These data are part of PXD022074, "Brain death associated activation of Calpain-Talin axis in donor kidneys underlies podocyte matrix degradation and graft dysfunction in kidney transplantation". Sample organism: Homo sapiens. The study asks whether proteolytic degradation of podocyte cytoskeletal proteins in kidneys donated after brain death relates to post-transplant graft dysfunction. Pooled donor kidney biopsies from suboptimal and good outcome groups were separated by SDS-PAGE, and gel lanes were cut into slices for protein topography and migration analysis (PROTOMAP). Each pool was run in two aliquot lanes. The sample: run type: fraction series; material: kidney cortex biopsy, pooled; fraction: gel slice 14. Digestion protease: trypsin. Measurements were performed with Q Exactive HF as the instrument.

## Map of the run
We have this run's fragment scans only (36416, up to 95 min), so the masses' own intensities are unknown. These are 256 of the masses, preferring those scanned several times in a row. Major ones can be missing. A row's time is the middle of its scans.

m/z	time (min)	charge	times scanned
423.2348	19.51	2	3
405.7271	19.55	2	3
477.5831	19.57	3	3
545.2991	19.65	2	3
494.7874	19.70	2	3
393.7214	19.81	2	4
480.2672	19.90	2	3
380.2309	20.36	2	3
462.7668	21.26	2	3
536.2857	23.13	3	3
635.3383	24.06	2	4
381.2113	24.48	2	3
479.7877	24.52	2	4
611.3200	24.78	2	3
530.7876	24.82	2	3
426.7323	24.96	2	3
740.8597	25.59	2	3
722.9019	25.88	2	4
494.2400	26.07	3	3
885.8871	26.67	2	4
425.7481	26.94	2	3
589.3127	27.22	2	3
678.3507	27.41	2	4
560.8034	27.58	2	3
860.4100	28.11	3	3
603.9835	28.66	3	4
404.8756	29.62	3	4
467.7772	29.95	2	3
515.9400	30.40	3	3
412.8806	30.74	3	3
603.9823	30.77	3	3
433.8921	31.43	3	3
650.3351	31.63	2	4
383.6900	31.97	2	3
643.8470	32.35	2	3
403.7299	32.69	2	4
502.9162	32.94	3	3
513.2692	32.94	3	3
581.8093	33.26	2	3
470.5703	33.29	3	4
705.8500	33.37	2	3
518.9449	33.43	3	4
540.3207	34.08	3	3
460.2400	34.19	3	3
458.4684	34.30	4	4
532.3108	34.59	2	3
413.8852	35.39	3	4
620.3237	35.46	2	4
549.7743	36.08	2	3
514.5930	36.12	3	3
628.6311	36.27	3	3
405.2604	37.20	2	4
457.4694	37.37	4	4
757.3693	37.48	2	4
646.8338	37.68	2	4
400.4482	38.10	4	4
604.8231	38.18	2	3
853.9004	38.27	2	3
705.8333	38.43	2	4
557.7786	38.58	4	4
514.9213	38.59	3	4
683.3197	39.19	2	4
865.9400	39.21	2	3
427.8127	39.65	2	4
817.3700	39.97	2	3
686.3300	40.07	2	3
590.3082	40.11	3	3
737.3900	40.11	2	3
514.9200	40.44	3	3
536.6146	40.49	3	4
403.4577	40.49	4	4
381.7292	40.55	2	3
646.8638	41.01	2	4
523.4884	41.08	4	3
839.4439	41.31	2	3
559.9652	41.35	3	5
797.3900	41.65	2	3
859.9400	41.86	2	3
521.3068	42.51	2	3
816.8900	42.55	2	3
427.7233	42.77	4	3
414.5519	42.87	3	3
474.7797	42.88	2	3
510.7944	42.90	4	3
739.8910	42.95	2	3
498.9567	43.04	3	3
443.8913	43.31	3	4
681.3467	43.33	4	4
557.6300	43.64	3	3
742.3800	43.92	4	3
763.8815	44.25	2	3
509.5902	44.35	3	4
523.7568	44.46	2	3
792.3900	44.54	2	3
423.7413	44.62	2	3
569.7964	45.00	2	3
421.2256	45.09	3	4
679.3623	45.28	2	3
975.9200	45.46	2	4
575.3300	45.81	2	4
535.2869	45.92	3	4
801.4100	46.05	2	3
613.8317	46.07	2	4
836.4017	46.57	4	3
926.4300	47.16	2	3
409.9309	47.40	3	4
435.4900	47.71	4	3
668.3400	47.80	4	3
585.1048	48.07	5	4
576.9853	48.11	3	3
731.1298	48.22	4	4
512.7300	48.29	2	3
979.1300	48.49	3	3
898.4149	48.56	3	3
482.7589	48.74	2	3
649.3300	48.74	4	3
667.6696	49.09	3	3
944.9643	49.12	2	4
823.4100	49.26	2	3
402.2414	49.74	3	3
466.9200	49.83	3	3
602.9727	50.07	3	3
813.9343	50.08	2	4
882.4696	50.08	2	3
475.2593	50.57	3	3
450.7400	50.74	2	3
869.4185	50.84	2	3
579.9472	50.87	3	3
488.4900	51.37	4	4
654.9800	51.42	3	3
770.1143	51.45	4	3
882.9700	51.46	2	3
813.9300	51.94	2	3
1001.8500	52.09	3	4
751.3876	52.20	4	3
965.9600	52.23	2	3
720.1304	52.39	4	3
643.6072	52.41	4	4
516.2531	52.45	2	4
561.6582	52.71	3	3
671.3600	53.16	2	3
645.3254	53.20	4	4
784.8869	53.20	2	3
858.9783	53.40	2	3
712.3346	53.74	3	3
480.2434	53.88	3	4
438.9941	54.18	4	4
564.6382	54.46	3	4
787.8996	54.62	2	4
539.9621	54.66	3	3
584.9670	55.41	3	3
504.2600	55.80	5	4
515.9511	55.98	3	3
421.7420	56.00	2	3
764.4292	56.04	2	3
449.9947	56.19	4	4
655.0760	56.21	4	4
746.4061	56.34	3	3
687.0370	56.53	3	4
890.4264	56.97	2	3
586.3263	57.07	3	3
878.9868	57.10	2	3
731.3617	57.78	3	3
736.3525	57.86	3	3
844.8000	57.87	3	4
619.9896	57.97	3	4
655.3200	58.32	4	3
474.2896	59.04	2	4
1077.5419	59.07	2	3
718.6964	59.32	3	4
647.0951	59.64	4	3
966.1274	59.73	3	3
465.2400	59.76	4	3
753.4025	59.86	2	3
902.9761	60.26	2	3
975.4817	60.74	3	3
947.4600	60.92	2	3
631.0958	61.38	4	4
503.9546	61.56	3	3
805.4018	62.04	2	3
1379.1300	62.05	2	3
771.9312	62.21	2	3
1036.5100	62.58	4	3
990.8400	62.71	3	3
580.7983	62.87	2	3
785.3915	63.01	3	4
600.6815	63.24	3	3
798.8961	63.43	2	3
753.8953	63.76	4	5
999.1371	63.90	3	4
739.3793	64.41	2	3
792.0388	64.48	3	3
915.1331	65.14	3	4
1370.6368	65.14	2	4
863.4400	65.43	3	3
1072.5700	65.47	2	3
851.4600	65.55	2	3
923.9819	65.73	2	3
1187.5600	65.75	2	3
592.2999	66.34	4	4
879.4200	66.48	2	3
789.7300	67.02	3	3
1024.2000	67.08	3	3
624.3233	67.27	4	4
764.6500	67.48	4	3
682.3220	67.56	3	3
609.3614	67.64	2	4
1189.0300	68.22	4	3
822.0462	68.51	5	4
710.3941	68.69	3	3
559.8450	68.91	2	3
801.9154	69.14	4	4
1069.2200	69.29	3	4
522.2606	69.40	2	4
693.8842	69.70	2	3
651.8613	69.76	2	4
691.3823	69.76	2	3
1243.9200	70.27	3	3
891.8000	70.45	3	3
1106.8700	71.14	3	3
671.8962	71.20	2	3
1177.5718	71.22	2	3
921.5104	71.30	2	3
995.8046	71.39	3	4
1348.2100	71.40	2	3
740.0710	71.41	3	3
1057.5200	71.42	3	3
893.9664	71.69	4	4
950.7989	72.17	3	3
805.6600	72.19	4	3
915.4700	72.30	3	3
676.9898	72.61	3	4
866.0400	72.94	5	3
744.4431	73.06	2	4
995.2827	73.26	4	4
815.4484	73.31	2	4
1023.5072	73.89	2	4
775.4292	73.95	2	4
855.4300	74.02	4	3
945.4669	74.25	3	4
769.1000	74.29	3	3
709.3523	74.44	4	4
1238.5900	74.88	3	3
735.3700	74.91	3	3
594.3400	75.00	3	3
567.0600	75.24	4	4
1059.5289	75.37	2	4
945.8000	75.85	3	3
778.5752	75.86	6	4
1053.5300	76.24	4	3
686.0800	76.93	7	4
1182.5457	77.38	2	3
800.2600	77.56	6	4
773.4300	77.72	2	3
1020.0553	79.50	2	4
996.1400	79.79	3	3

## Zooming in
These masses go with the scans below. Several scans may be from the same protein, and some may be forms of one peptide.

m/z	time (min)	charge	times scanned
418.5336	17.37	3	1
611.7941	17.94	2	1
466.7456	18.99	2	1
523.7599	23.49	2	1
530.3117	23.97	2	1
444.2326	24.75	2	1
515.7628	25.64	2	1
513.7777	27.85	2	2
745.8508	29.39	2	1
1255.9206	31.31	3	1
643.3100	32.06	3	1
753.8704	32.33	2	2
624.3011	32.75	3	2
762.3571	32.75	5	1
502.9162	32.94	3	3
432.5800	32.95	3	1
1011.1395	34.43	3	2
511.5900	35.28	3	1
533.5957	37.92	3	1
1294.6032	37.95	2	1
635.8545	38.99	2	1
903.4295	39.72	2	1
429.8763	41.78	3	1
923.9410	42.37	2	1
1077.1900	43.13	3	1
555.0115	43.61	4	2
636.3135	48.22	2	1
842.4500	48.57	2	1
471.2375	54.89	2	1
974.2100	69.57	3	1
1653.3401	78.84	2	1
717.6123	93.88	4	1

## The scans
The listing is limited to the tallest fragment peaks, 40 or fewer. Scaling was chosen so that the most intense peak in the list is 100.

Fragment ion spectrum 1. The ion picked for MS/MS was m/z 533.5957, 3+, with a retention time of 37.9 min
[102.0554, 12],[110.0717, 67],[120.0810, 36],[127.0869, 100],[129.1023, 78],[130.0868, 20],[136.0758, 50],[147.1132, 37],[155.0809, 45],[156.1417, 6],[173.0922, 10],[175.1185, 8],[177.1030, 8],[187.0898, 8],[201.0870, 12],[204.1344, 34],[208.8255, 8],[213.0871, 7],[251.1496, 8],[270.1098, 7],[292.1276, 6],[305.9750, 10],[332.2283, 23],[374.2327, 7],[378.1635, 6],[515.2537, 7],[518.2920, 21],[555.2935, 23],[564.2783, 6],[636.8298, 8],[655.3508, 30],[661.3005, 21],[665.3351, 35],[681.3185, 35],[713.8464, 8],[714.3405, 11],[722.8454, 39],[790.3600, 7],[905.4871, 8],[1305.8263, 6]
Peaks accounted for: 102.0554 Imm-E; 110.0717 Imm-H; 120.0810 Imm-F; 127.0869 a2; 129.1023 y1-H2O; 130.0868 y1-NH3; 136.0758 Imm-Y; 147.1132 y1; 155.0809 b2; 204.1344 y2; 213.0871 PN[Deamidated] internal; 251.1496 HL internal; 270.1098 b3; 332.2283 y3; 518.2920 y5; 555.2935 y10++; 636.8298 y11++; 655.3508 y6; 665.3351 y12++; 713.8464 y13-H2O++; 714.3405 y13-NH3++; 722.8454 y13++; 905.4871 y8
Peptide call: GPN[Deamidated]GYGFHLHGEKGK - highly likely
From: Na(+)/H(+) exchange regulatory cofactor NHE-RF1 (NHERF1, O14745)

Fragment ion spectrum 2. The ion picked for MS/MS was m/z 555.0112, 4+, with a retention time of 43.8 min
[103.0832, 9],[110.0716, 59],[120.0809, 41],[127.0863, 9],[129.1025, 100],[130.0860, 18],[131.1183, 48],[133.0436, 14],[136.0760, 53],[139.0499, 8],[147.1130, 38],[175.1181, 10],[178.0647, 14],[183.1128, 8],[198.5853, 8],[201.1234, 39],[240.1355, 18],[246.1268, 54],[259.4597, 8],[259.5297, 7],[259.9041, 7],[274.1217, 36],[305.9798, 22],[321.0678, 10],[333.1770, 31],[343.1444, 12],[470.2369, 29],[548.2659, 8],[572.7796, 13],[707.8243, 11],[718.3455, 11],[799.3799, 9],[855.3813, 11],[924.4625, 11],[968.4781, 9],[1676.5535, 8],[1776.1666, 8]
Peaks accounted for: 110.0716 Imm-H; 120.0809 Imm-F; 129.1025 y1-H2O; 130.0860 y1-NH3; 133.0436 Imm-C(cam); 136.0760 Imm-Y; 147.1130 y1; 246.1268 a2; 274.1217 b2; 321.0678 C[Carbamidomethyl]C[Carbamidomethyl] internal; 333.1770 y3; 470.2369 y4; 572.7796 y10++; 924.4625 y8
Peptide call: LC[Carbamidomethyl]C[Carbamidomethyl]LEKGPN[Deamidated]GYGFHLHGEK - highly likely; alternatively LC[Carbamidomethyl]C[Carbamidomethyl]LEKGPNGYGFHLHGEK as its M+1 isotope - less likely
The extra dalton could be deamidation or an isotope peak.
From: Na(+)/H(+) exchange regulatory cofactor NHE-RF1 (NHERF1, O14745)

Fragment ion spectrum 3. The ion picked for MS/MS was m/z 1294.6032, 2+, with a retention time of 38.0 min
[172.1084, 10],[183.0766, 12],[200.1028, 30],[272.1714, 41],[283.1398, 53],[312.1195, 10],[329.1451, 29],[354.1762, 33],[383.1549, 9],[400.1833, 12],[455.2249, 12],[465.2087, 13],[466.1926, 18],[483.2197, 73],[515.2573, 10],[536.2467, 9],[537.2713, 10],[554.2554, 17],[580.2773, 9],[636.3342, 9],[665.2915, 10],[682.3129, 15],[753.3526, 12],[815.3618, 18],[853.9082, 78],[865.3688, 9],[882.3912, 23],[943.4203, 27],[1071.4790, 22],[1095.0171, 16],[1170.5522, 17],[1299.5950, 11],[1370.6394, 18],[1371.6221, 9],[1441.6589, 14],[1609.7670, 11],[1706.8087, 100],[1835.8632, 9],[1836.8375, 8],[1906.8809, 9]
Peaks accounted for: 172.1084 a2; 183.0766 b2-NH3; 200.1028 b2; 272.1714 y2; 283.1398 PGQ internal; 312.1195 b3-NH3; 329.1451 b3; 354.1762 APGQ internal; 383.1549 b4-NH3; 400.1833 b4; 483.2197 PGQAE internal; 515.2573 y4; 536.2467 b6-H2O; 554.2554 b6; 665.2915 b7-NH3; 682.3129 b7; 753.3526 b8; 815.3618 y7; 853.9082 y17++; 865.3688 b9-NH3; 882.3912 b9; 943.4203 y9; 1071.4790 y10; 1095.0171 y22++; 1170.5522 y11; 1299.5950 y12; 1370.6394 y13; 1441.6589 y14; 1609.7670 y16; 1706.8087 y17; 1835.8632 y18; 1906.8809 y19
Peptide call: AQEAPGQAEPPAAAEVQGAGNENEPR - almost certain
From: Na(+)/H(+) exchange regulatory cofactor NHE-RF1 (NHERF1, O14745)

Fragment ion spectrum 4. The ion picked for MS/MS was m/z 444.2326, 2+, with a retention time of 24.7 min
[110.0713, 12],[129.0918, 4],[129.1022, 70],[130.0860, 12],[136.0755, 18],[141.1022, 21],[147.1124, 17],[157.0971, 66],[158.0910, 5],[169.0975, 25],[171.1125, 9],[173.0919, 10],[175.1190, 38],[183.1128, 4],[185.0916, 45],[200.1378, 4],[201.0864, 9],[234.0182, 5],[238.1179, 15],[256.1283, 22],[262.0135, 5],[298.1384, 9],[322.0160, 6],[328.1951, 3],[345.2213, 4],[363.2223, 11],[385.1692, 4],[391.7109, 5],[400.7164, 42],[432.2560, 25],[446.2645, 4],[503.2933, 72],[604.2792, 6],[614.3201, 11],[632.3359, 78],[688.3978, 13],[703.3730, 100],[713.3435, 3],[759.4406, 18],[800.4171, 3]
Peaks accounted for: 141.1022 PA-CO internal; 157.0971 a2; 158.0910 y1-NH3; 169.0975 PA internal; 171.1125 GL internal; 173.0919 AE-CO internal; 175.1190 y1; 185.0916 b2; 201.0864 AE internal; 238.1179 b3-H2O; 256.1283 b3; 298.1384 PAE internal; 328.1951 y3-NH3; 345.2213 y3; 385.1692 b4; 391.7109 y8-H2O++; 400.7164 y8++; 432.2560 y4; 503.2933 y5; 614.3201 y6-H2O; 632.3359 y6; 703.3730 y7; 713.3435 b8; 800.4171 y8
Peptide call: SPAEASGLR - almost certain
From: Na(+)/H(+) exchange regulatory cofactor NHE-RF1 (NHERF1, O14745)

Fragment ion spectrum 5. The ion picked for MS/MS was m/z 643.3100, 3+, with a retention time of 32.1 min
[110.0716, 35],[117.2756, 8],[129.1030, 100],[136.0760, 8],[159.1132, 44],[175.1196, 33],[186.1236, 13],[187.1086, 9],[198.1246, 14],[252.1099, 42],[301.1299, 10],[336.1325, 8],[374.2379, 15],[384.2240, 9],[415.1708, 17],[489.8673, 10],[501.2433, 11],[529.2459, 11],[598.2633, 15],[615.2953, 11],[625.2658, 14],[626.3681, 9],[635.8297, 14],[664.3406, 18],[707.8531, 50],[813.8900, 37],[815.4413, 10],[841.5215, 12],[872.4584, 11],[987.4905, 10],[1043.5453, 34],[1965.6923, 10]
Peaks accounted for: 159.1132 a2; 175.1196 y1; 187.1086 b2; 529.2459 y4-NH3; 664.3406 y12++; 707.8531 y13++; 813.8900 y15++; 815.4413 y6; 872.4584 y7
Peptide call: SVDPDSPAEASGLRAQD[Carbamidomethyl]R - less likely; alternatively SVDPDSPAE[Carbamidomethyl]ASGLRAQDR - less likely
Too few site-determining ions to place the modification firmly.
From: Na(+)/H(+) exchange regulatory cofactor NHE-RF1 (NHERF1, O14745), if the peptide is right

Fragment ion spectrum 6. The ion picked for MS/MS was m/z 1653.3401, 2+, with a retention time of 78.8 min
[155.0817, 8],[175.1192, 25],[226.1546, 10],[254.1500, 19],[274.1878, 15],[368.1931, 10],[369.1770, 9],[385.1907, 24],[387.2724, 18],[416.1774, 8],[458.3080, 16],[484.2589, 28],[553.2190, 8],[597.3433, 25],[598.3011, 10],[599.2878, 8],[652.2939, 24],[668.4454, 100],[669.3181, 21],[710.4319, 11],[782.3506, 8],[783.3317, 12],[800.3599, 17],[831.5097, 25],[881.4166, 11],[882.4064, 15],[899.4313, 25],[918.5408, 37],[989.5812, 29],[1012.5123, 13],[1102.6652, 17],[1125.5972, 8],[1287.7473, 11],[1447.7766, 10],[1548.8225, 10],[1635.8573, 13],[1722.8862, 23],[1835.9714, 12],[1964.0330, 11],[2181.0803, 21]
Peaks accounted for: 155.0817 PG internal; 175.1192 y1; 254.1500 PGV internal; 274.1878 y2; 368.1931 VNPG internal; 385.1907 PGVM internal; 387.2724 y3; 416.1774 b4; 458.3080 y4; 484.2589 PGVMV internal; 597.3433 PGVMVL internal; 652.2939 b7-NH3; 668.4454 y6; 669.3181 b7; 782.3506 b8-H2O; 783.3317 b8-NH3; 800.3599 b8; 831.5097 y7; 881.4166 b9-H2O; 882.4064 b9-NH3; 899.4313 b9; 918.5408 y8; 989.5812 y9; 1012.5123 b10; 1102.6652 y10; 1125.5972 b11; 1287.7473 y12; 1447.7766 y13; 1548.8225 y14; 1635.8573 y15; 1722.8862 y16; 1835.9714 y17; 1964.0330 y19; 2181.0803 y21
Peptide call: DSVNPGVMVLLGC[Carbamidomethyl]GALSSTC[Carbamidomethyl]GQLASYPLALVR - almost certain
From: Mitochondrial adenyl nucleotide antiporter SLC25A24 (SLC25A24, Q6NUK1)

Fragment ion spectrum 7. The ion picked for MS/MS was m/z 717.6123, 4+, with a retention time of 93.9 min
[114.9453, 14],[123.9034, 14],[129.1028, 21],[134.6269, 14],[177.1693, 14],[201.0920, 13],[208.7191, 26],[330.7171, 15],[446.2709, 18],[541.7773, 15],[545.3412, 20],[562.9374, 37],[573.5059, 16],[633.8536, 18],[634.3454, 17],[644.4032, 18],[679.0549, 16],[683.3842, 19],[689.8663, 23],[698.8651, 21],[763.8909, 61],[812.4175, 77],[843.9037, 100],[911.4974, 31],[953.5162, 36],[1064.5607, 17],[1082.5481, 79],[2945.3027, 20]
Peaks accounted for: 446.2709 y4; 541.7773 b10++; 545.3412 y5; 562.9374 y15+++; 633.8536 y12++; 644.4032 y6; 683.3842 b6; 689.8663 y13-NH3++; 763.8909 y14++; 812.4175 b7; 843.9037 y15++; 911.4974 b8; 953.5162 y9; 1064.5607 b10-H2O; 1082.5481 b10
Peptide call: AQDRIVEVNGVC[Carbamidomethyl]MEGKQHGDVVSAIR - highly likely
From: Na(+)/H(+) exchange regulatory cofactor NHE-RF1 (NHERF1, O14745)

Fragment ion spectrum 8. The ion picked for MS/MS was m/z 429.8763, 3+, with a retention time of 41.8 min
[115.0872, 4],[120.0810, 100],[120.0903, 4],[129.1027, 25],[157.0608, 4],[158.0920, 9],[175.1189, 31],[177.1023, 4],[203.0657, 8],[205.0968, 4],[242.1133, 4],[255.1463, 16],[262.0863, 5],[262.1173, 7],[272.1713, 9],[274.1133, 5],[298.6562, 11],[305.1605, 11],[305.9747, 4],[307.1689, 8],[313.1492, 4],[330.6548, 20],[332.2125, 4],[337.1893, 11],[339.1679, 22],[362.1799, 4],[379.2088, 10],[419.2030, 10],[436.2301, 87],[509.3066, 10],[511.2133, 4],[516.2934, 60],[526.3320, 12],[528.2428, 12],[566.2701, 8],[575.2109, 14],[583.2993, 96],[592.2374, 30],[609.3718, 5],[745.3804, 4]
Peaks accounted for: 120.0810 Imm-F; 158.0920 y1-NH3; 175.1189 y1; 177.1023 FG-CO internal; 203.0657 b2; 205.0968 FG internal; 262.0863 M[Oxidation]N internal; 262.1173 FGG internal; 305.1605 y2-NH3; 313.1492 b3-H2O; 362.1799 y3-NH3; 379.2088 y3; 419.2030 y4-NH3; 436.2301 y4; 528.2428 b5-CH4SO; 566.2701 y5-NH3; 575.2109 b5-NH3; 583.2993 y5; 592.2374 b5
Peptide call: SDKM[Oxidation]NIFGGFR - almost certain
From: Mitochondrial adenyl nucleotide antiporter SLC25A24 (SLC25A24, Q6NUK1)

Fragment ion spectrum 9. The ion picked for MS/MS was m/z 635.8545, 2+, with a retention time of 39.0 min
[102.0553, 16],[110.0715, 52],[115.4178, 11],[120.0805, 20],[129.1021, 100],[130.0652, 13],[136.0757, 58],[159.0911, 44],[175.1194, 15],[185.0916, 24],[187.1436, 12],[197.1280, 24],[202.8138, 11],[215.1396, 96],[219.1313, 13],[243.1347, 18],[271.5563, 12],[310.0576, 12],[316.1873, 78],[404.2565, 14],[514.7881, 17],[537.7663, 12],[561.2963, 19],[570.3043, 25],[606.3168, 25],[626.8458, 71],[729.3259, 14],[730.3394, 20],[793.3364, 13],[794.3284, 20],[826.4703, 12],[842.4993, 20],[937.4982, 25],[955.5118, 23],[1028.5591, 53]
Peaks accounted for: 102.0553 a1; 185.0916 PS internal; 215.1396 a2; 219.1313 y2; 243.1347 b2; 316.1873 y3; 514.7881 y9++; 561.2963 b10-H2O++; 570.3043 b10++; 626.8458 p-H2O++; 826.4703 b7; 842.4993 y7; 937.4982 b8-H2O; 955.5118 b8; 1028.5591 y9
Peptide call: ELGELRKEPSL - almost certain
From: Tumor-associated calcium signal transducer 2 (TACSTD2, P09758)

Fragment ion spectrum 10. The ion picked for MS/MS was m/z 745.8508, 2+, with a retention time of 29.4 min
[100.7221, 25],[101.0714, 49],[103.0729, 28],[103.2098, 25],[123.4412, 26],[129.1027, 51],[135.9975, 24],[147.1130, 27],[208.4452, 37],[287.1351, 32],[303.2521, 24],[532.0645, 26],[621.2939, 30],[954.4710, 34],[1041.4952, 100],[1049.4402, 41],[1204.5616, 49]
Peaks accounted for: 101.0714 Imm-Q; 129.1027 y1-H2O; 147.1130 y1; 287.1351 b3; 621.2939 y5; 954.4710 y8; 1041.4952 y9; 1204.5616 y10
Peptide call: TGQYSGIYDC[Carbamidomethyl]AKK - highly likely
From: Mitochondrial adenyl nucleotide antiporter SLC25A24 (SLC25A24, Q6NUK1)

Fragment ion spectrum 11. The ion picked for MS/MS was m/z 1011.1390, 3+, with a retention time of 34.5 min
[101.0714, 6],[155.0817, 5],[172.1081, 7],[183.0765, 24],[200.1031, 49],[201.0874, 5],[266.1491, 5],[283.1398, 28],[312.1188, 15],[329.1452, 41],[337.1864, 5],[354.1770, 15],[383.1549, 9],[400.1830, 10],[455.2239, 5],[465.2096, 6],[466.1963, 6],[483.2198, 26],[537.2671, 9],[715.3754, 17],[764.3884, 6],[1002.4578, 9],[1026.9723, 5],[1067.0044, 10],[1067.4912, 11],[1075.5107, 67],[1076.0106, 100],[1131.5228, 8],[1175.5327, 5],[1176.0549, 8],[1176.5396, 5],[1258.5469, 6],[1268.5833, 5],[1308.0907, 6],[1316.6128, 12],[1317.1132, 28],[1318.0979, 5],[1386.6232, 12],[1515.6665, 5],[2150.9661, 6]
Compared with scan 3, the neutral mass is about 443.20 Da heavier. Recurring here: that scan's b2, b3 and b4. Shifted by that mass, divided by the ion's charge: that scan's y2 to 715.3754 (y6 here), y7 to 1258.5469 (y11 here), y9 to 1386.6232 (y13 here), y17++ to 1075.5107 (y21++ here), y22++ to 1316.6128 (y26++ here).
Peaks accounted for: 101.0714 Imm-Q; 155.0817 PG internal; 172.1081 a2; 183.0765 b2-NH3; 200.1031 b2; 201.0874 EA internal; 266.1491 PPA internal; 283.1398 PGQ internal; 312.1188 b3-NH3; 329.1452 b3; 337.1864 PPAA internal; 354.1770 APGQ internal; 383.1549 b4-NH3; 400.1830 b4; 483.2198 PGQAE internal; 537.2671 PPAAAE internal; 715.3754 y6; 1026.9723 y20++; 1067.0044 y21-NH3++; 1075.5107 y21++; 1076.0106 y21++ 13C; 1131.5228 y22-NH3++; 1175.5327 y23++; 1258.5469 y11; 1308.0907 y26-NH3++; 1316.6128 y26++; 1317.1132 y26++ 13C; 1386.6232 y13
Peptide call: AQEAPGQAEPPAAAEVQGAGNENEPREADK - highly likely
From: Na(+)/H(+) exchange regulatory cofactor NHE-RF1 (NHERF1, O14745)

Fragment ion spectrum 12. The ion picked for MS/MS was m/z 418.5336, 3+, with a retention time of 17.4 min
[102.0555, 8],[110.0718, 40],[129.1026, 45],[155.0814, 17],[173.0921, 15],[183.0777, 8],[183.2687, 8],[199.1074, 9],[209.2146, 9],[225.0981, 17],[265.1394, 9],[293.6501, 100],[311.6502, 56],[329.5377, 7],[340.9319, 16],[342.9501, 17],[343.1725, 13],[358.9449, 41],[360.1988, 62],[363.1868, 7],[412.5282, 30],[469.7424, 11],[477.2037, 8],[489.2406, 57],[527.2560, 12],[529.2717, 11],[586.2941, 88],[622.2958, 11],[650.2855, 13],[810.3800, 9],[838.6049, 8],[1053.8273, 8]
Peaks accounted for: none
Peptide call: no peptide assigned

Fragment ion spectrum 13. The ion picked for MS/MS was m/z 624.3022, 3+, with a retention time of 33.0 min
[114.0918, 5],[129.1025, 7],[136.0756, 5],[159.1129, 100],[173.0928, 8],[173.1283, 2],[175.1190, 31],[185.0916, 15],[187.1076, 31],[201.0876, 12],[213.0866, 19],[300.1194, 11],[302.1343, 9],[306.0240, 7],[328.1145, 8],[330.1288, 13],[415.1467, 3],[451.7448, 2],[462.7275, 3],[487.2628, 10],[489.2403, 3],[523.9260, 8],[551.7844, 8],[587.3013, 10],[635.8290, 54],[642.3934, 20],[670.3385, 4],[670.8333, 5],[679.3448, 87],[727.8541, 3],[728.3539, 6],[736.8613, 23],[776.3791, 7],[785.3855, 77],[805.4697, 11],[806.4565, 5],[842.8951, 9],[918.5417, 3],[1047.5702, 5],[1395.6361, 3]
Peaks accounted for: 159.1129 a2; 173.0928 AE-CO internal; 175.1190 y1; 185.0916 SP internal; 187.1076 b2; 201.0876 AE internal; 213.0866 DP internal; 300.1194 PDS internal; 302.1343 b3; 328.1145 DPD internal; 415.1467 DPDS internal; 451.7448 y8++; 487.2628 y9++; 489.2403 y4; 523.9260 y15+++; 551.7844 y10++; 587.3013 y11++; 635.8290 y12++; 670.3385 y13-H2O++; 670.8333 y13-NH3++; 679.3448 y13++; 727.8541 y14-H2O++; 736.8613 y14++; 776.3791 y15-H2O++; 785.3855 y15++; 842.8951 y16++
Peptide call: SVDPDSPAEASGLRAQDR - almost certain
From: Na(+)/H(+) exchange regulatory cofactor NHE-RF1 (NHERF1, O14745)

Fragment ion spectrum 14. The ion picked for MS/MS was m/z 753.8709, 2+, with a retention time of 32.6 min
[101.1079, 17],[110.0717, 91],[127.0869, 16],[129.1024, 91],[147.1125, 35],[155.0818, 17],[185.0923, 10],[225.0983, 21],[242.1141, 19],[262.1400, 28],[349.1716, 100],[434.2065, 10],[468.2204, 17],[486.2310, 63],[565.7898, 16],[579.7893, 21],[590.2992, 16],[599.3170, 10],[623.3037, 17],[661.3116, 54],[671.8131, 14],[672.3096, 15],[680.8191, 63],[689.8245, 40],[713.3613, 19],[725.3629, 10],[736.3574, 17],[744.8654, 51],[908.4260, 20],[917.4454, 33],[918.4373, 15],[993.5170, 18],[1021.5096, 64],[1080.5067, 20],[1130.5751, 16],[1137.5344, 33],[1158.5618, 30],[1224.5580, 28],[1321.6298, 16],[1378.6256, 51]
Peaks accounted for: 101.1079 a1; 110.0717 Imm-H; 127.0869 GP-CO internal; 129.1024 y1-H2O; 147.1125 y1; 155.0818 GP internal; 185.0923 PS internal; 225.0983 HS internal; 242.1141 GPS internal; 262.1400 y2; 349.1716 y3; 468.2204 y4-H2O; 486.2310 y4; 579.7893 b11++; 590.2992 b6; 599.3170 y5; 623.3037 b12++; 661.3116 y12++; 671.8131 b13-H2O++; 672.3096 b13-NH3++; 680.8191 b13++; 689.8245 y13++; 713.3613 y6; 744.8654 p-H2O++; 908.4260 b9; 917.4454 y8; 993.5170 a10; 1021.5096 b10; 1080.5067 y9; 1130.5751 a11; 1137.5344 y10; 1158.5618 b11; 1224.5580 y11; 1321.6298 y12; 1378.6256 y13
Peptide call: KGPSGYGFNLHSDK - almost certain
From: Na(+)/H(+) exchange regulatory cofactor NHE-RF1 (NHERF1, O14745)

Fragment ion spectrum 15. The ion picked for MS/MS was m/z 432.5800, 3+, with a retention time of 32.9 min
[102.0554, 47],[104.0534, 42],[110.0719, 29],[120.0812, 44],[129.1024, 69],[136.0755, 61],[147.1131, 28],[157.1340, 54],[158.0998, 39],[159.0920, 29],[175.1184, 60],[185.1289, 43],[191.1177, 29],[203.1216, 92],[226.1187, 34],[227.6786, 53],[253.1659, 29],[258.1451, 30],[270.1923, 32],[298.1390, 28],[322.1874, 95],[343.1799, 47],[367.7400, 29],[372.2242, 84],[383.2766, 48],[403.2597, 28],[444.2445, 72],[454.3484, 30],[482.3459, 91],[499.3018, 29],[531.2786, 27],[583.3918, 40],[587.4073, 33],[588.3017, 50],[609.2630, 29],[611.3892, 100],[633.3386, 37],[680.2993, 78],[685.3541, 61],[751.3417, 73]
Peaks accounted for: 102.0554 Imm-E; 129.1024 y1-H2O; 147.1131 y1; 253.1659 b2-NH3; 258.1451 y2-H2O; 270.1923 b2; 298.1390 PAE internal; 343.1799 y7++; 383.2766 b3; 444.2445 y4; 454.3484 a4; 482.3459 b4; 531.2786 y5; 583.3918 a5; 588.3017 y6; 611.3892 b5; 685.3541 y7
Peptide call: IRLVEPGSPAEK - almost certain
From: Na(+)/H(+) exchange regulatory cofactor NHE-RF1 (NHERF1, O14745)

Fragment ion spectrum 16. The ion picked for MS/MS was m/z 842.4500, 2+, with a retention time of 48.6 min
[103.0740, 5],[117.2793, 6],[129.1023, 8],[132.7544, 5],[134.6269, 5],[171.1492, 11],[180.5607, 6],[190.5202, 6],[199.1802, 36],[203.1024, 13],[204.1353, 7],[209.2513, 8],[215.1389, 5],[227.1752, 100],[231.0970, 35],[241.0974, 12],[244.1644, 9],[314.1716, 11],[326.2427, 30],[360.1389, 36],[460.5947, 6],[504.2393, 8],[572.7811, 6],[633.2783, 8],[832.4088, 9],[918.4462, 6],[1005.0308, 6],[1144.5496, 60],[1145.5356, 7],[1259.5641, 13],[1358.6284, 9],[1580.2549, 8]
Peaks accounted for: 129.1023 y1-H2O; 199.1802 a2; 203.1024 ET-CO internal; 227.1752 b2; 231.0970 ET internal; 314.1716 VVD internal; 326.2427 b3; 572.7811 y9++; 918.4462 y7; 1144.5496 y9; 1259.5641 y10; 1358.6284 y11
Peptide call: LLVVDPETD[Carbamidomethyl]EQLQK - less likely; alternatively LLVVDPETDE[Carbamidomethyl]QLQK - less likely
Too few site-determining ions to place the modification firmly.
From: Na(+)/H(+) exchange regulatory cofactor NHE-RF1 (NHERF1, O14745), if the peptide is right

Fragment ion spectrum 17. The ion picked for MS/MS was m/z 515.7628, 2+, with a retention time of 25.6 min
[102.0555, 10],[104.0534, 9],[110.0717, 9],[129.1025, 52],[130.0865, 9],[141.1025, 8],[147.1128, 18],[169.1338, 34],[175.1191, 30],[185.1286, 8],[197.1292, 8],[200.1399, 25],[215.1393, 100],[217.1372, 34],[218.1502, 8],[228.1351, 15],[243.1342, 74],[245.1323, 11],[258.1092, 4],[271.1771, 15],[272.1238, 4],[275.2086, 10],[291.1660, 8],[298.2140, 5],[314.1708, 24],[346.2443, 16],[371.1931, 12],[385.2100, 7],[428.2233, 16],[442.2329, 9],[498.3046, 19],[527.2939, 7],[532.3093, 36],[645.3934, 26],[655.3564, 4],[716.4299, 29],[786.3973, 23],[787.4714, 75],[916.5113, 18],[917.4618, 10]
Peaks accounted for: 104.0534 Imm-M; 110.0717 Imm-H; 129.1025 y1-H2O; 130.0865 y1-NH3; 147.1128 y1; 217.1372 a2; 245.1323 b2; 291.1660 y3; 428.2233 y4; 527.2939 y5; 655.3564 y6; 786.3973 y7
Peptide call: IMMQVHGSK - almost certain
From: Mitochondrial adenyl nucleotide antiporter SLC25A24 (SLC25A24, Q6NUK1)
Probably co-isolated: LEAALGEAKK (2+), giving 243.1342 b2; 275.2086 y2; 314.1708 b3; 346.2443 y3; 385.2100 b4; 532.3093 y5; 645.3934 y6; 716.4299 y7; 787.4714 y8; 916.5113 y9

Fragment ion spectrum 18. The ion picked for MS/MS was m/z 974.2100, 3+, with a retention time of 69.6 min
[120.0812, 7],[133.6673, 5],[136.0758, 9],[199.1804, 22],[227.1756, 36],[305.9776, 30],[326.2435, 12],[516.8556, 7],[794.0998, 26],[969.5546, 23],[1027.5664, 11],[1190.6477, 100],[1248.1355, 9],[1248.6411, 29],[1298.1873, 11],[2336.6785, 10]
Peaks accounted for: 199.1804 a2; 227.1756 b2; 326.2435 b3; 969.5546 y16++; 1190.6477 y20++; 1248.1355 y21++; 1248.6411 y21++ 13C
Peptide call: LLVVDPETDEQLQKLGVQVREELLR as its M+1 isotope - about even
From: Na(+)/H(+) exchange regulatory cofactor NHE-RF1 (NHERF1, O14745), if the peptide is right

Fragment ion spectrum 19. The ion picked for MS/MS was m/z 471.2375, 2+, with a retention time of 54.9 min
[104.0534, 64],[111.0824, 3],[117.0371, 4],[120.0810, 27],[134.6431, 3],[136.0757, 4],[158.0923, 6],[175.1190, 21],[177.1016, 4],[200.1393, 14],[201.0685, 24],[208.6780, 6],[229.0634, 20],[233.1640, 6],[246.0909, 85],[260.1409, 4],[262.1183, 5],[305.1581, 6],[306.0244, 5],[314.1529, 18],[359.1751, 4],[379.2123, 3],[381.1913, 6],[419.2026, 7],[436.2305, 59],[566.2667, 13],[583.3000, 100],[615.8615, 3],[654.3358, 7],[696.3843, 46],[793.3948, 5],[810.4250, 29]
Relative to scan 8, the neutral mass is about 346.15 Da lighter. Recurring here: that scan's y1, y3, y4 and y5. Shifted by that mass: that scan's b5 to 246.0909 (b2 here).
Peaks accounted for: 104.0534 Imm-M; 120.0810 Imm-F; 158.0923 y1-NH3; 175.1190 y1; 229.0634 b2-NH3; 246.0909 b2; 262.1183 FGG internal; 305.1581 y2-NH3; 359.1751 b3; 379.2123 y3; 419.2026 y4-NH3; 436.2305 y4; 566.2667 y5-NH3; 583.3000 y5; 696.3843 y6; 793.3948 y7-NH3; 810.4250 y7
Peptide call: MNIFGGFR - almost certain
From: Mitochondrial adenyl nucleotide antiporter SLC25A24 (SLC25A24, Q6NUK1)

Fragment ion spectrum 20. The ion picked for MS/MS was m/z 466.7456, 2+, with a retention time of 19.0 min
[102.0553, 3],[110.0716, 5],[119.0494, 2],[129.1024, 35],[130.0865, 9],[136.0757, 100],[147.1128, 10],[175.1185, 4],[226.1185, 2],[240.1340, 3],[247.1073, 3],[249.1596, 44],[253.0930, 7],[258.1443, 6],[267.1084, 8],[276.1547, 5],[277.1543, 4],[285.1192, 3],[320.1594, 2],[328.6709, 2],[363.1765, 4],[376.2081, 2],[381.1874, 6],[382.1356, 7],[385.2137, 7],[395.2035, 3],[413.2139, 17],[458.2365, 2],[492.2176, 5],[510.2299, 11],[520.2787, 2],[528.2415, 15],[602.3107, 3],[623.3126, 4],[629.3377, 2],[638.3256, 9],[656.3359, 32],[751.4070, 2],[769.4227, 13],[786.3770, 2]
Peaks accounted for: 102.0553 Imm-E; 110.0716 Imm-H; 129.1024 y1-H2O; 130.0865 y1-NH3; 136.0757 Imm-Y; 147.1128 y1; 249.1596 a2; 253.0930 DH internal; 258.1443 y2-H2O; 267.1084 HE internal; 276.1547 y2; 277.1543 b2; 320.1594 y5-NH3++; 328.6709 y5++; 376.2081 y6-H2O++; 381.1874 KDH internal; 382.1356 DHE internal; 385.2137 y6++; 395.2035 y3-H2O; 413.2139 y3; 458.2365 p-NH3++; 510.2299 y4-H2O; 520.2787 b4; 528.2415 y4; 638.3256 y5-H2O; 656.3359 y5; 751.4070 y6-H2O; 769.4227 y6; 786.3770 b6
Peptide call: YLKDHEK - almost certain
From: Mitochondrial adenyl nucleotide antiporter SLC25A24 (SLC25A24, Q6NUK1)

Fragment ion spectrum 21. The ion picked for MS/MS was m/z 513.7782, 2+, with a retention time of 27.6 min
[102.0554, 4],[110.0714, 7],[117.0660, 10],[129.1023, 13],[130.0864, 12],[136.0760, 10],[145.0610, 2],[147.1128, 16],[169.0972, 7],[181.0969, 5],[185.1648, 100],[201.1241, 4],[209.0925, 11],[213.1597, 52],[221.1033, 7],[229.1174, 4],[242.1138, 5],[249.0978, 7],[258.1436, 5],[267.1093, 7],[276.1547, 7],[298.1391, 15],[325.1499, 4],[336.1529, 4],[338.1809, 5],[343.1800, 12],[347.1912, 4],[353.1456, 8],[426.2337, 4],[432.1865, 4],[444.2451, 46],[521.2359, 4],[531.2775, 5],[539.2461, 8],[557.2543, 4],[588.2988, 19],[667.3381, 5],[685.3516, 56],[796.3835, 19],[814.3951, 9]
Relative to scan 15, this peptide measures about 269.18 Da lighter. The peaks in common include scan 15's y1, y4, y5, y6, y7 and y7++.
Peaks accounted for: 102.0554 Imm-E; 117.0660 GS-CO internal; 129.1023 y1-H2O; 130.0864 y1-NH3; 145.0610 GS internal; 147.1128 y1; 169.0972 PA internal; 185.1648 a2; 201.1241 VE-CO internal; 213.1597 b2; 229.1174 VE internal; 242.1138 PGS internal; 258.1436 y2-H2O; 276.1547 y2; 298.1391 PAE internal; 343.1800 y7++; 347.1912 y3; 426.2337 y4-H2O; 444.2451 y4; 531.2775 y5; 539.2461 PGSPAE internal; 588.2988 y6; 667.3381 y7-H2O; 685.3516 y7; 796.3835 y8-H2O; 814.3951 y8
Peptide call: LVEPGSPAEK - almost certain
From: Na(+)/H(+) exchange regulatory cofactor NHE-RF1 (NHERF1, O14745)

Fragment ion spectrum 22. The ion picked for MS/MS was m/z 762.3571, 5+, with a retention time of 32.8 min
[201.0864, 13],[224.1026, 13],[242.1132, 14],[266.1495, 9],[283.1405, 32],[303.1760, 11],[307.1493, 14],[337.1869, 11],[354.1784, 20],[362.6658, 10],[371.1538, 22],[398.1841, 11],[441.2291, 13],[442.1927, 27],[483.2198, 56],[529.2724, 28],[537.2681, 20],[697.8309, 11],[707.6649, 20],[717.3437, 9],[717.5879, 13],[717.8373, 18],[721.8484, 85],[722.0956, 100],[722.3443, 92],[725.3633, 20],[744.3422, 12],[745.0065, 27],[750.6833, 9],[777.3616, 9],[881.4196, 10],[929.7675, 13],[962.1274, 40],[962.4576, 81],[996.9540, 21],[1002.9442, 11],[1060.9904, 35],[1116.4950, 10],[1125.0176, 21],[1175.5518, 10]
Peaks accounted for: 224.1026 b2-H2O; 242.1132 b2; 266.1495 PPA internal; 283.1405 PGQ internal; 303.1760 y2; 337.1869 PPAA internal; 354.1784 APGQ internal; 371.1538 b3; 441.2291 y7++; 442.1927 b4; 483.2198 PGQAE internal; 529.2724 y4; 537.2681 PPAAAE internal; 707.6649 y19+++; 725.3633 y12++; 777.3616 b8-H2O; 929.7675 y26+++; 962.1274 y27+++; 962.4576 y27+++ 13C; 996.9540 y17++; 1060.9904 y19++; 1116.4950 y20-NH3++; 1125.0176 y20++
Peptide call: [Acetyl]-AQEAPGQAEPPAAAEVQGAGNENEPREADKSHPEQR - about even
From: Na(+)/H(+) exchange regulatory cofactor NHE-RF1 (NHERF1, O14745), if the peptide is right

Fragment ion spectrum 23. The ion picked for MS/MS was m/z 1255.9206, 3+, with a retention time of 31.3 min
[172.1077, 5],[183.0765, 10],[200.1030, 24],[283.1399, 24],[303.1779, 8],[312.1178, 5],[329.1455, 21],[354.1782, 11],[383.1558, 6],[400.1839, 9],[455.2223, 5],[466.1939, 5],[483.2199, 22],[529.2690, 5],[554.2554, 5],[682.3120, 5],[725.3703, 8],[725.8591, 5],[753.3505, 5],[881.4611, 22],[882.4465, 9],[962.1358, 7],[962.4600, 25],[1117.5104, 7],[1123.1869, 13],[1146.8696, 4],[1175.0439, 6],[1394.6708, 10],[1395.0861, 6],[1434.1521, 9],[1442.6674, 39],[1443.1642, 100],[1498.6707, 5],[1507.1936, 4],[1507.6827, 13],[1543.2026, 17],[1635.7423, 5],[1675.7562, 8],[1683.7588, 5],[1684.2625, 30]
Relative to scan 11, this peptide measures about 734.34 Da heavier. The peaks in common include that scan's b2, b3 and b4. Moved by the same mass, divided by the ion's charge: that scan's y21++ to 1442.6674 (y27++ here), y26++ to 1683.7588 (y32++ here).
Peaks accounted for: 172.1077 a2; 183.0765 b2-NH3; 200.1030 b2; 283.1399 PGQ internal; 303.1779 y2; 312.1178 b3-NH3; 329.1455 b3; 354.1782 APGQ internal; 383.1558 b4-NH3; 400.1839 b4; 483.2199 PGQAE internal; 529.2690 y4; 554.2554 b6; 682.3120 b7; 725.3703 y12++; 753.3505 b8; 881.4611 y7; 1434.1521 b29-H2O++; 1442.6674 y27++; 1443.1642 b29++; 1498.6707 b30-NH3++; 1507.1936 b30++; 1507.6827 b30++ 13C; 1675.7562 y14-NH3; 1683.7588 y32++
Peptide call: AQEAPGQAEPPAAAEVQGAGNENEPREADKSHPEQR - highly likely
From: Na(+)/H(+) exchange regulatory cofactor NHE-RF1 (NHERF1, O14745)

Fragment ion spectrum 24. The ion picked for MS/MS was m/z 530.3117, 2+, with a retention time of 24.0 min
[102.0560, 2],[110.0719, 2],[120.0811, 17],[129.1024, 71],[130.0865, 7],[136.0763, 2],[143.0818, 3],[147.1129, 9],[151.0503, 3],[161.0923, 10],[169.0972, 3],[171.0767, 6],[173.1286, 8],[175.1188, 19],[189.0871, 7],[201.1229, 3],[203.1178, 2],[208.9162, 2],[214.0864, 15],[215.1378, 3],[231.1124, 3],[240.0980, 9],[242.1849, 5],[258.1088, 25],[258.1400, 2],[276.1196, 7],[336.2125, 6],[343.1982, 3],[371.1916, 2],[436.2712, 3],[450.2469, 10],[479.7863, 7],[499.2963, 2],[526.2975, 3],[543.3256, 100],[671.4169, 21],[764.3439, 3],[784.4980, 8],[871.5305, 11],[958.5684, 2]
Peaks accounted for: 161.0923 a2; 169.0972 PA internal; 171.0767 b2-H2O; 173.1286 SL-CO internal; 175.1188 y1; 189.0871 b2; 201.1229 SL internal; 242.1849 LK internal; 258.1088 b3-H2O; 276.1196 b3; 336.2125 y6++; 343.1982 b7++; 371.1916 b4-H2O; 436.2712 y8++; 479.7863 y9++; 526.2975 y5-NH3; 543.3256 y5; 671.4169 y6; 784.4980 y7; 871.5305 y8; 958.5684 y9
Peptide call: TSSLKPAVTR - almost certain
From: Cotranscriptional regulator ARB2A (ARB2A, Q8WUF8)

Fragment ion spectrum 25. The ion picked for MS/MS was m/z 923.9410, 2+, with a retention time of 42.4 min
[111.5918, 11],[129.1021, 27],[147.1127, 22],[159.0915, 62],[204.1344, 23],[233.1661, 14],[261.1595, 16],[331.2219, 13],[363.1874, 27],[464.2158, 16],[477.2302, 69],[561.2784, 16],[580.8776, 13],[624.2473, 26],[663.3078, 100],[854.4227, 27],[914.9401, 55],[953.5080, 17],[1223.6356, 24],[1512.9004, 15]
Peaks accounted for: 129.1021 y1-H2O; 147.1127 y1; 204.1344 y2; 464.2158 y4; 624.2473 y5; 914.9401 p-H2O++; 953.5080 b8; 1223.6356 b11
Peptide call: [Acetyl]-AQDRIVEVNGVC[Carbamidomethyl]MEGK - less likely
From: Na(+)/H(+) exchange regulatory cofactor NHE-RF1 (NHERF1, O14745), if the peptide is right

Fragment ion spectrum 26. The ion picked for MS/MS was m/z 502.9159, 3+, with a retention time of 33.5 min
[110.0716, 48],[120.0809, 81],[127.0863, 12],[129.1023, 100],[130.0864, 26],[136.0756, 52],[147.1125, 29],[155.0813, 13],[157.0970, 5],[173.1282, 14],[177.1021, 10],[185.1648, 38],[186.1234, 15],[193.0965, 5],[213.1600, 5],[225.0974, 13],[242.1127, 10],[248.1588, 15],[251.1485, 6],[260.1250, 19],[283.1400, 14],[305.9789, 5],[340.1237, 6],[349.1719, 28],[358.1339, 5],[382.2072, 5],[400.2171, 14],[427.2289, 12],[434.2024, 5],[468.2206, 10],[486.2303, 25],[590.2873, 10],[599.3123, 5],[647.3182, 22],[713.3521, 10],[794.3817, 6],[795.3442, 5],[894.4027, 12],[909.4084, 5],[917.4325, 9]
The same neutral mass as scan 14, in a different charge state. Recurring here: scan 14's b6, y1, y3, y4, y5 and y6.
Peaks accounted for: 110.0716 Imm-H; 120.0809 Imm-F; 127.0863 GP-CO internal; 129.1023 y1-H2O; 130.0864 y1-NH3; 136.0756 Imm-Y; 147.1125 y1; 155.0813 GP internal; 186.1234 b2; 225.0974 HS internal; 242.1127 GPS internal; 251.1485 LH internal; 340.1237 HSD internal; 349.1719 y3; 427.2289 b5; 468.2206 y4-H2O; 486.2303 y4; 590.2873 b6; 599.3123 y5; 647.3182 b7; 713.3521 y6; 794.3817 b8
Peptide call: KGPSGYGFNLHSDK - almost certain
From: Na(+)/H(+) exchange regulatory cofactor NHE-RF1 (NHERF1, O14745)

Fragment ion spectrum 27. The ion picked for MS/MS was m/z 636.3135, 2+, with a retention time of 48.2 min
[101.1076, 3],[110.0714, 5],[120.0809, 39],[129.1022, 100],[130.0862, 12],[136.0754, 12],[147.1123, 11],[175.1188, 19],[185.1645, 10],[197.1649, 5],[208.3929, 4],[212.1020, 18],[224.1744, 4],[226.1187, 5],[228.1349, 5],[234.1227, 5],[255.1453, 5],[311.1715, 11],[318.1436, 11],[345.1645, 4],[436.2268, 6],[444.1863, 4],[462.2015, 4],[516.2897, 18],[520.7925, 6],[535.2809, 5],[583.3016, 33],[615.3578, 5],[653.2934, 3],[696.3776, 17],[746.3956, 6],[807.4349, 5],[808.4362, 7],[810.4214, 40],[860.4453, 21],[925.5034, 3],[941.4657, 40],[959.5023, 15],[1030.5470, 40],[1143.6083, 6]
Relative to scan 8, the neutral mass is about 15.99 Da lighter. Shared peaks include scan 8's y1, y4 and y5.
Peaks accounted for: 101.1076 Imm-K; 120.0809 Imm-F; 175.1188 y1; 345.1645 b6++; 436.2268 y4; 444.1863 b4-H2O; 462.2015 b4; 535.2809 y9++; 583.3016 y5; 696.3776 y6; 810.4214 y7; 941.4657 y8
Peptide call: SDKMNIFGGFR - almost certain
From: Mitochondrial adenyl nucleotide antiporter SLC25A24 (SLC25A24, Q6NUK1)
Probably co-isolated: KLAVNMVPFPR (2+), giving 516.2897 y4; 615.3578 y5; 746.3956 y6; 860.4453 y7; 959.5023 y8; 1030.5470 y9

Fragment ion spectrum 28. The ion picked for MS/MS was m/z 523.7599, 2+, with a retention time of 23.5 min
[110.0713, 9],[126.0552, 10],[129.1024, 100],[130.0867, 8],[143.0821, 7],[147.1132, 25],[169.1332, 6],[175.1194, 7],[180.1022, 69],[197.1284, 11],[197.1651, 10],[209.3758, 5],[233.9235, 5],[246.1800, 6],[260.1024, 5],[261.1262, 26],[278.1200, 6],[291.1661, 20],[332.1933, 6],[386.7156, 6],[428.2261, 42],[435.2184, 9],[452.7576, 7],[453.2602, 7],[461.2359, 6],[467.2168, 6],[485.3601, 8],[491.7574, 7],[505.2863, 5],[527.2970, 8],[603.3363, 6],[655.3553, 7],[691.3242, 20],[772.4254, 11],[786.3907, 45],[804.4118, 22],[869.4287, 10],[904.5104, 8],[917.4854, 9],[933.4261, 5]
Compared with scan 17, this peptide measures about 15.99 Da heavier. Shared peaks include that scan's y1, y3, y4, y5, y6 and y7. Moved by the same mass: scan 17's b2 to 261.1262.
Peaks accounted for: 110.0713 Imm-H; 129.1024 y1-H2O; 130.0867 y1-NH3; 147.1132 y1; 197.1284 b2-CH4SO; 261.1262 b2; 291.1661 y3; 428.2261 y4; 435.2184 y8-CH4SO++; 467.2168 y8++; 491.7574 p-CH4SO++; 527.2970 y5; 655.3553 y6; 786.3907 y7; 869.4287 y8-CH4SO; 933.4261 y8
Peptide call: IM[Oxidation]MQVHGSK - almost certain
From: Mitochondrial adenyl nucleotide antiporter SLC25A24 (SLC25A24, Q6NUK1)

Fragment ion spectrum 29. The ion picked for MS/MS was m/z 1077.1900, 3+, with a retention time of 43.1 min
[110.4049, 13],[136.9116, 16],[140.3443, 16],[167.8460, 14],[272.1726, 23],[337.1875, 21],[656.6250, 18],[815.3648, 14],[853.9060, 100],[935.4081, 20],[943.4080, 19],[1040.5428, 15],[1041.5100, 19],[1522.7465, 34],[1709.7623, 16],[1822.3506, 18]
Peaks accounted for: 272.1726 y2; 337.1875 PPAA internal; 815.3648 y7; 853.9060 y17++; 943.4080 y9; 1040.5428 b9; 1522.7465 b14
Peptide call: EELLRAQEAPGQAEPPAAAEVQGAGNENEPR as its M+1 isotope - about even
From: Na(+)/H(+) exchange regulatory cofactor NHE-RF1 (NHERF1, O14745), if the peptide is right

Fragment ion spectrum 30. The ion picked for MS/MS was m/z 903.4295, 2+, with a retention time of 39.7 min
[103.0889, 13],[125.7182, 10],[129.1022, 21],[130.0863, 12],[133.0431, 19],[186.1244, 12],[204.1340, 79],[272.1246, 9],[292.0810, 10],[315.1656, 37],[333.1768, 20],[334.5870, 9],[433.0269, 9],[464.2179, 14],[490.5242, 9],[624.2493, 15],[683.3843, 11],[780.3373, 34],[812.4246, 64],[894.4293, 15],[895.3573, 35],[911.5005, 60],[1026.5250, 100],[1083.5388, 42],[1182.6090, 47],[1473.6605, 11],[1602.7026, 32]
Compared with scan 7, this peptide measures about 1061.58 Da lighter. Recurring here: that scan's b6, b7 and b8.
Peaks accounted for: 129.1022 y1-H2O; 130.0863 y1-NH3; 133.0431 Imm-C(cam); 186.1244 y2-H2O; 204.1340 y2; 272.1246 VN[Deamidated]G internal; 315.1656 y3-H2O; 333.1768 y3; 464.2179 y4; 624.2493 y5; 683.3843 b6; 780.3373 y7; 812.4246 b7; 894.4293 p-H2O++; 895.3573 y8; 911.5005 b8; 1026.5250 b9; 1083.5388 b10; 1182.6090 b11; 1473.6605 b13; 1602.7026 b14
Peptide call: AQDRIVEVN[Deamidated]GVC[Carbamidomethyl]MEGK - almost certain
From: Na(+)/H(+) exchange regulatory cofactor NHE-RF1 (NHERF1, O14745)

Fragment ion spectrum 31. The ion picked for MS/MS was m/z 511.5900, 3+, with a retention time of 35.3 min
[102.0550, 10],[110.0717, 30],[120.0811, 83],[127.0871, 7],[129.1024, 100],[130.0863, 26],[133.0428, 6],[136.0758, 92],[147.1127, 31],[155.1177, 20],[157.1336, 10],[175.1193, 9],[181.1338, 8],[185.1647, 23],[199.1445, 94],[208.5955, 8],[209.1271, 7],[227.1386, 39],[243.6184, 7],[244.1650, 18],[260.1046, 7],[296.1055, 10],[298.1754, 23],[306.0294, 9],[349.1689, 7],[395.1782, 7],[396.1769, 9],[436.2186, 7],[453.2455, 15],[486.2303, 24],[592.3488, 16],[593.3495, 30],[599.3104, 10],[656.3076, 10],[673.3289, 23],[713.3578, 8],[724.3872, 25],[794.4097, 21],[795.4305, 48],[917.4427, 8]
Compared with scan 14, this peptide measures about 26.02 Da heavier. The peaks in common include scan 14's y1, y3, y4, y5, y6 and y8.
Peaks accounted for: 110.0717 Imm-H; 120.0811 Imm-F; 129.1024 y1-H2O; 130.0863 y1-NH3; 136.0758 Imm-Y; 147.1127 y1; 155.1177 b1; 243.6184 y4++; 349.1689 y3; 436.2186 b5-NH3; 453.2455 b5; 486.2303 y4; 599.3104 y5; 656.3076 b7-NH3; 673.3289 b7; 713.3578 y6; 917.4427 y8
Peptide call: [Delta:H(2)C(2)]-KGPSGYGFNLHSDK - highly likely
From: Na(+)/H(+) exchange regulatory cofactor NHE-RF1 (NHERF1, O14745)

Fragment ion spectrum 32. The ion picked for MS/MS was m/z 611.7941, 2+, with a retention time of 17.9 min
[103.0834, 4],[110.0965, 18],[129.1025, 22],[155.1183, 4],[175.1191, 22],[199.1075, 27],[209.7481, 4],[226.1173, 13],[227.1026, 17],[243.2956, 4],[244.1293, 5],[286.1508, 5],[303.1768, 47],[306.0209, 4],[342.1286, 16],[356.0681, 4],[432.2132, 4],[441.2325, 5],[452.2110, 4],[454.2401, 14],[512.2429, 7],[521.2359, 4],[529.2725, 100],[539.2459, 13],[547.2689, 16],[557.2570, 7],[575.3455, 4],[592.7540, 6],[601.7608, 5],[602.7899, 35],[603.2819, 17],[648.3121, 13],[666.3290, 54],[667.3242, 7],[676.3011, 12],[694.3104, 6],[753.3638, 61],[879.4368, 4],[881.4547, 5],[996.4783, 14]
Relative to scan 23, the neutral mass is about 2543.17 Da lighter. Recurring here: that scan's y2, y4 and y7.
Peaks accounted for: 175.1191 y1; 199.1075 a2; 227.1026 b2; 244.1293 DK internal; 286.1508 y2-NH3; 303.1768 y2; 342.1286 b3; 432.2132 y3; 441.2325 y7++; 452.2110 b4-H2O; 512.2429 y4-NH3; 529.2725 y4; 539.2459 b5-H2O; 557.2570 b5; 602.7899 p-H2O++; 603.2819 p-NH3++; 648.3121 y5-H2O; 666.3290 y5; 676.3011 b6-H2O; 694.3104 b6; 753.3638 y6; 881.4547 y7; 996.4783 y8
Peptide call: [Delta:H(2)C(2)]-EADKSHPEQR - highly likely
From: Na(+)/H(+) exchange regulatory cofactor NHE-RF1 (NHERF1, O14745)

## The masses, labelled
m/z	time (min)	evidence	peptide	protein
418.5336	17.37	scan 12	no label	-
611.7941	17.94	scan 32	[Delta:H(2)C(2)]-EADKSHPEQR	NHERF1
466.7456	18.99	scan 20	YLKDHEK	SLC25A24
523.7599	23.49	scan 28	IM[Oxidation]MQVHGSK	SLC25A24
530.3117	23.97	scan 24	TSSLKPAVTR	ARB2A
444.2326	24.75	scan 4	SPAEASGLR	NHERF1
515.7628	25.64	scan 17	IMMQVHGSK	SLC25A24
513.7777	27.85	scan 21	LVEPGSPAEK	NHERF1
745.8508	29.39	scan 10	TGQYSGIYDC[Carbamidomethyl]AKK	SLC25A24
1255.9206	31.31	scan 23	AQEAPGQAEPPAAAEVQGAGNENEPREADKSHPEQR	NHERF1
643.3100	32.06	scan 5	SVDPDSPAEASGLRAQD[Carbamidomethyl]R (only a guess)	NHERF1, if the peptide is right
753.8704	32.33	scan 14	KGPSGYGFNLHSDK	NHERF1
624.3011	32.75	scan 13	SVDPDSPAEASGLRAQDR	NHERF1
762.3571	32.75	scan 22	[Acetyl]-AQEAPGQAEPPAAAEVQGAGNENEPREADKSHPEQR (only a guess)	NHERF1, if the peptide is right
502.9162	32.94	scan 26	KGPSGYGFNLHSDK	NHERF1
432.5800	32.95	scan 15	IRLVEPGSPAEK	NHERF1
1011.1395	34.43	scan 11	AQEAPGQAEPPAAAEVQGAGNENEPREADK	NHERF1
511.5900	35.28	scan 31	[Delta:H(2)C(2)]-KGPSGYGFNLHSDK	NHERF1
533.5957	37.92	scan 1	GPN[Deamidated]GYGFHLHGEKGK	NHERF1
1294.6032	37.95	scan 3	AQEAPGQAEPPAAAEVQGAGNENEPR	NHERF1
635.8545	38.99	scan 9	ELGELRKEPSL	TACSTD2
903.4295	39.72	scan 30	AQDRIVEVN[Deamidated]GVC[Carbamidomethyl]MEGK	NHERF1
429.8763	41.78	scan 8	SDKM[Oxidation]NIFGGFR	SLC25A24
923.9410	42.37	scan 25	[Acetyl]-AQDRIVEVNGVC[Carbamidomethyl]MEGK (only a guess)	NHERF1, if the peptide is right
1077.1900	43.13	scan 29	EELLRAQEAPGQAEPPAAAEVQGAGNENEPR as its M+1 isotope (uncertain)	NHERF1, if the peptide is right
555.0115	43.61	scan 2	LC[Carbamidomethyl]C[Carbamidomethyl]LEKGPN[Deamidated]GYGFHLHGEK	NHERF1
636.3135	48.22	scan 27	SDKMNIFGGFR	SLC25A24
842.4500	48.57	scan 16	LLVVDPETD[Carbamidomethyl]EQLQK (only a guess)	NHERF1, if the peptide is right
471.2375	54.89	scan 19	MNIFGGFR	SLC25A24
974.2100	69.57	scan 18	LLVVDPETDEQLQKLGVQVREELLR as its M+1 isotope (uncertain)	NHERF1, if the peptide is right
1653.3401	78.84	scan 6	DSVNPGVMVLLGC[Carbamidomethyl]GALSSTC[Carbamidomethyl]GQLASYPLALVR	SLC25A24
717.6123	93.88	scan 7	AQDRIVEVNGVC[Carbamidomethyl]MEGKQHGDVVSAIR	NHERF1

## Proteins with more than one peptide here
- Scans 1, 2, 3, 4, 7, 11, 13, 14, 15, 21, 23, 26, 30, 31 and 32: 13 peptides of Na(+)/H(+) exchange regulatory cofactor NHE-RF1 (NHERF1, O14745). These scans cover residues 14-34, 39-50, 113-148, 159-172 and 181-220 of its 358 residues. Scans 5, 16, 18, 22, 25 and 29 may belong here too.
- Scans 6, 8, 10, 17, 19, 20, 27 and 28: 6 peptides of Mitochondrial adenyl nucleotide antiporter SLC25A24 (SLC25A24, Q6NUK1). These scans cover residues 83-89, 220-239, 321-333 and 379-410 of its 477 residues.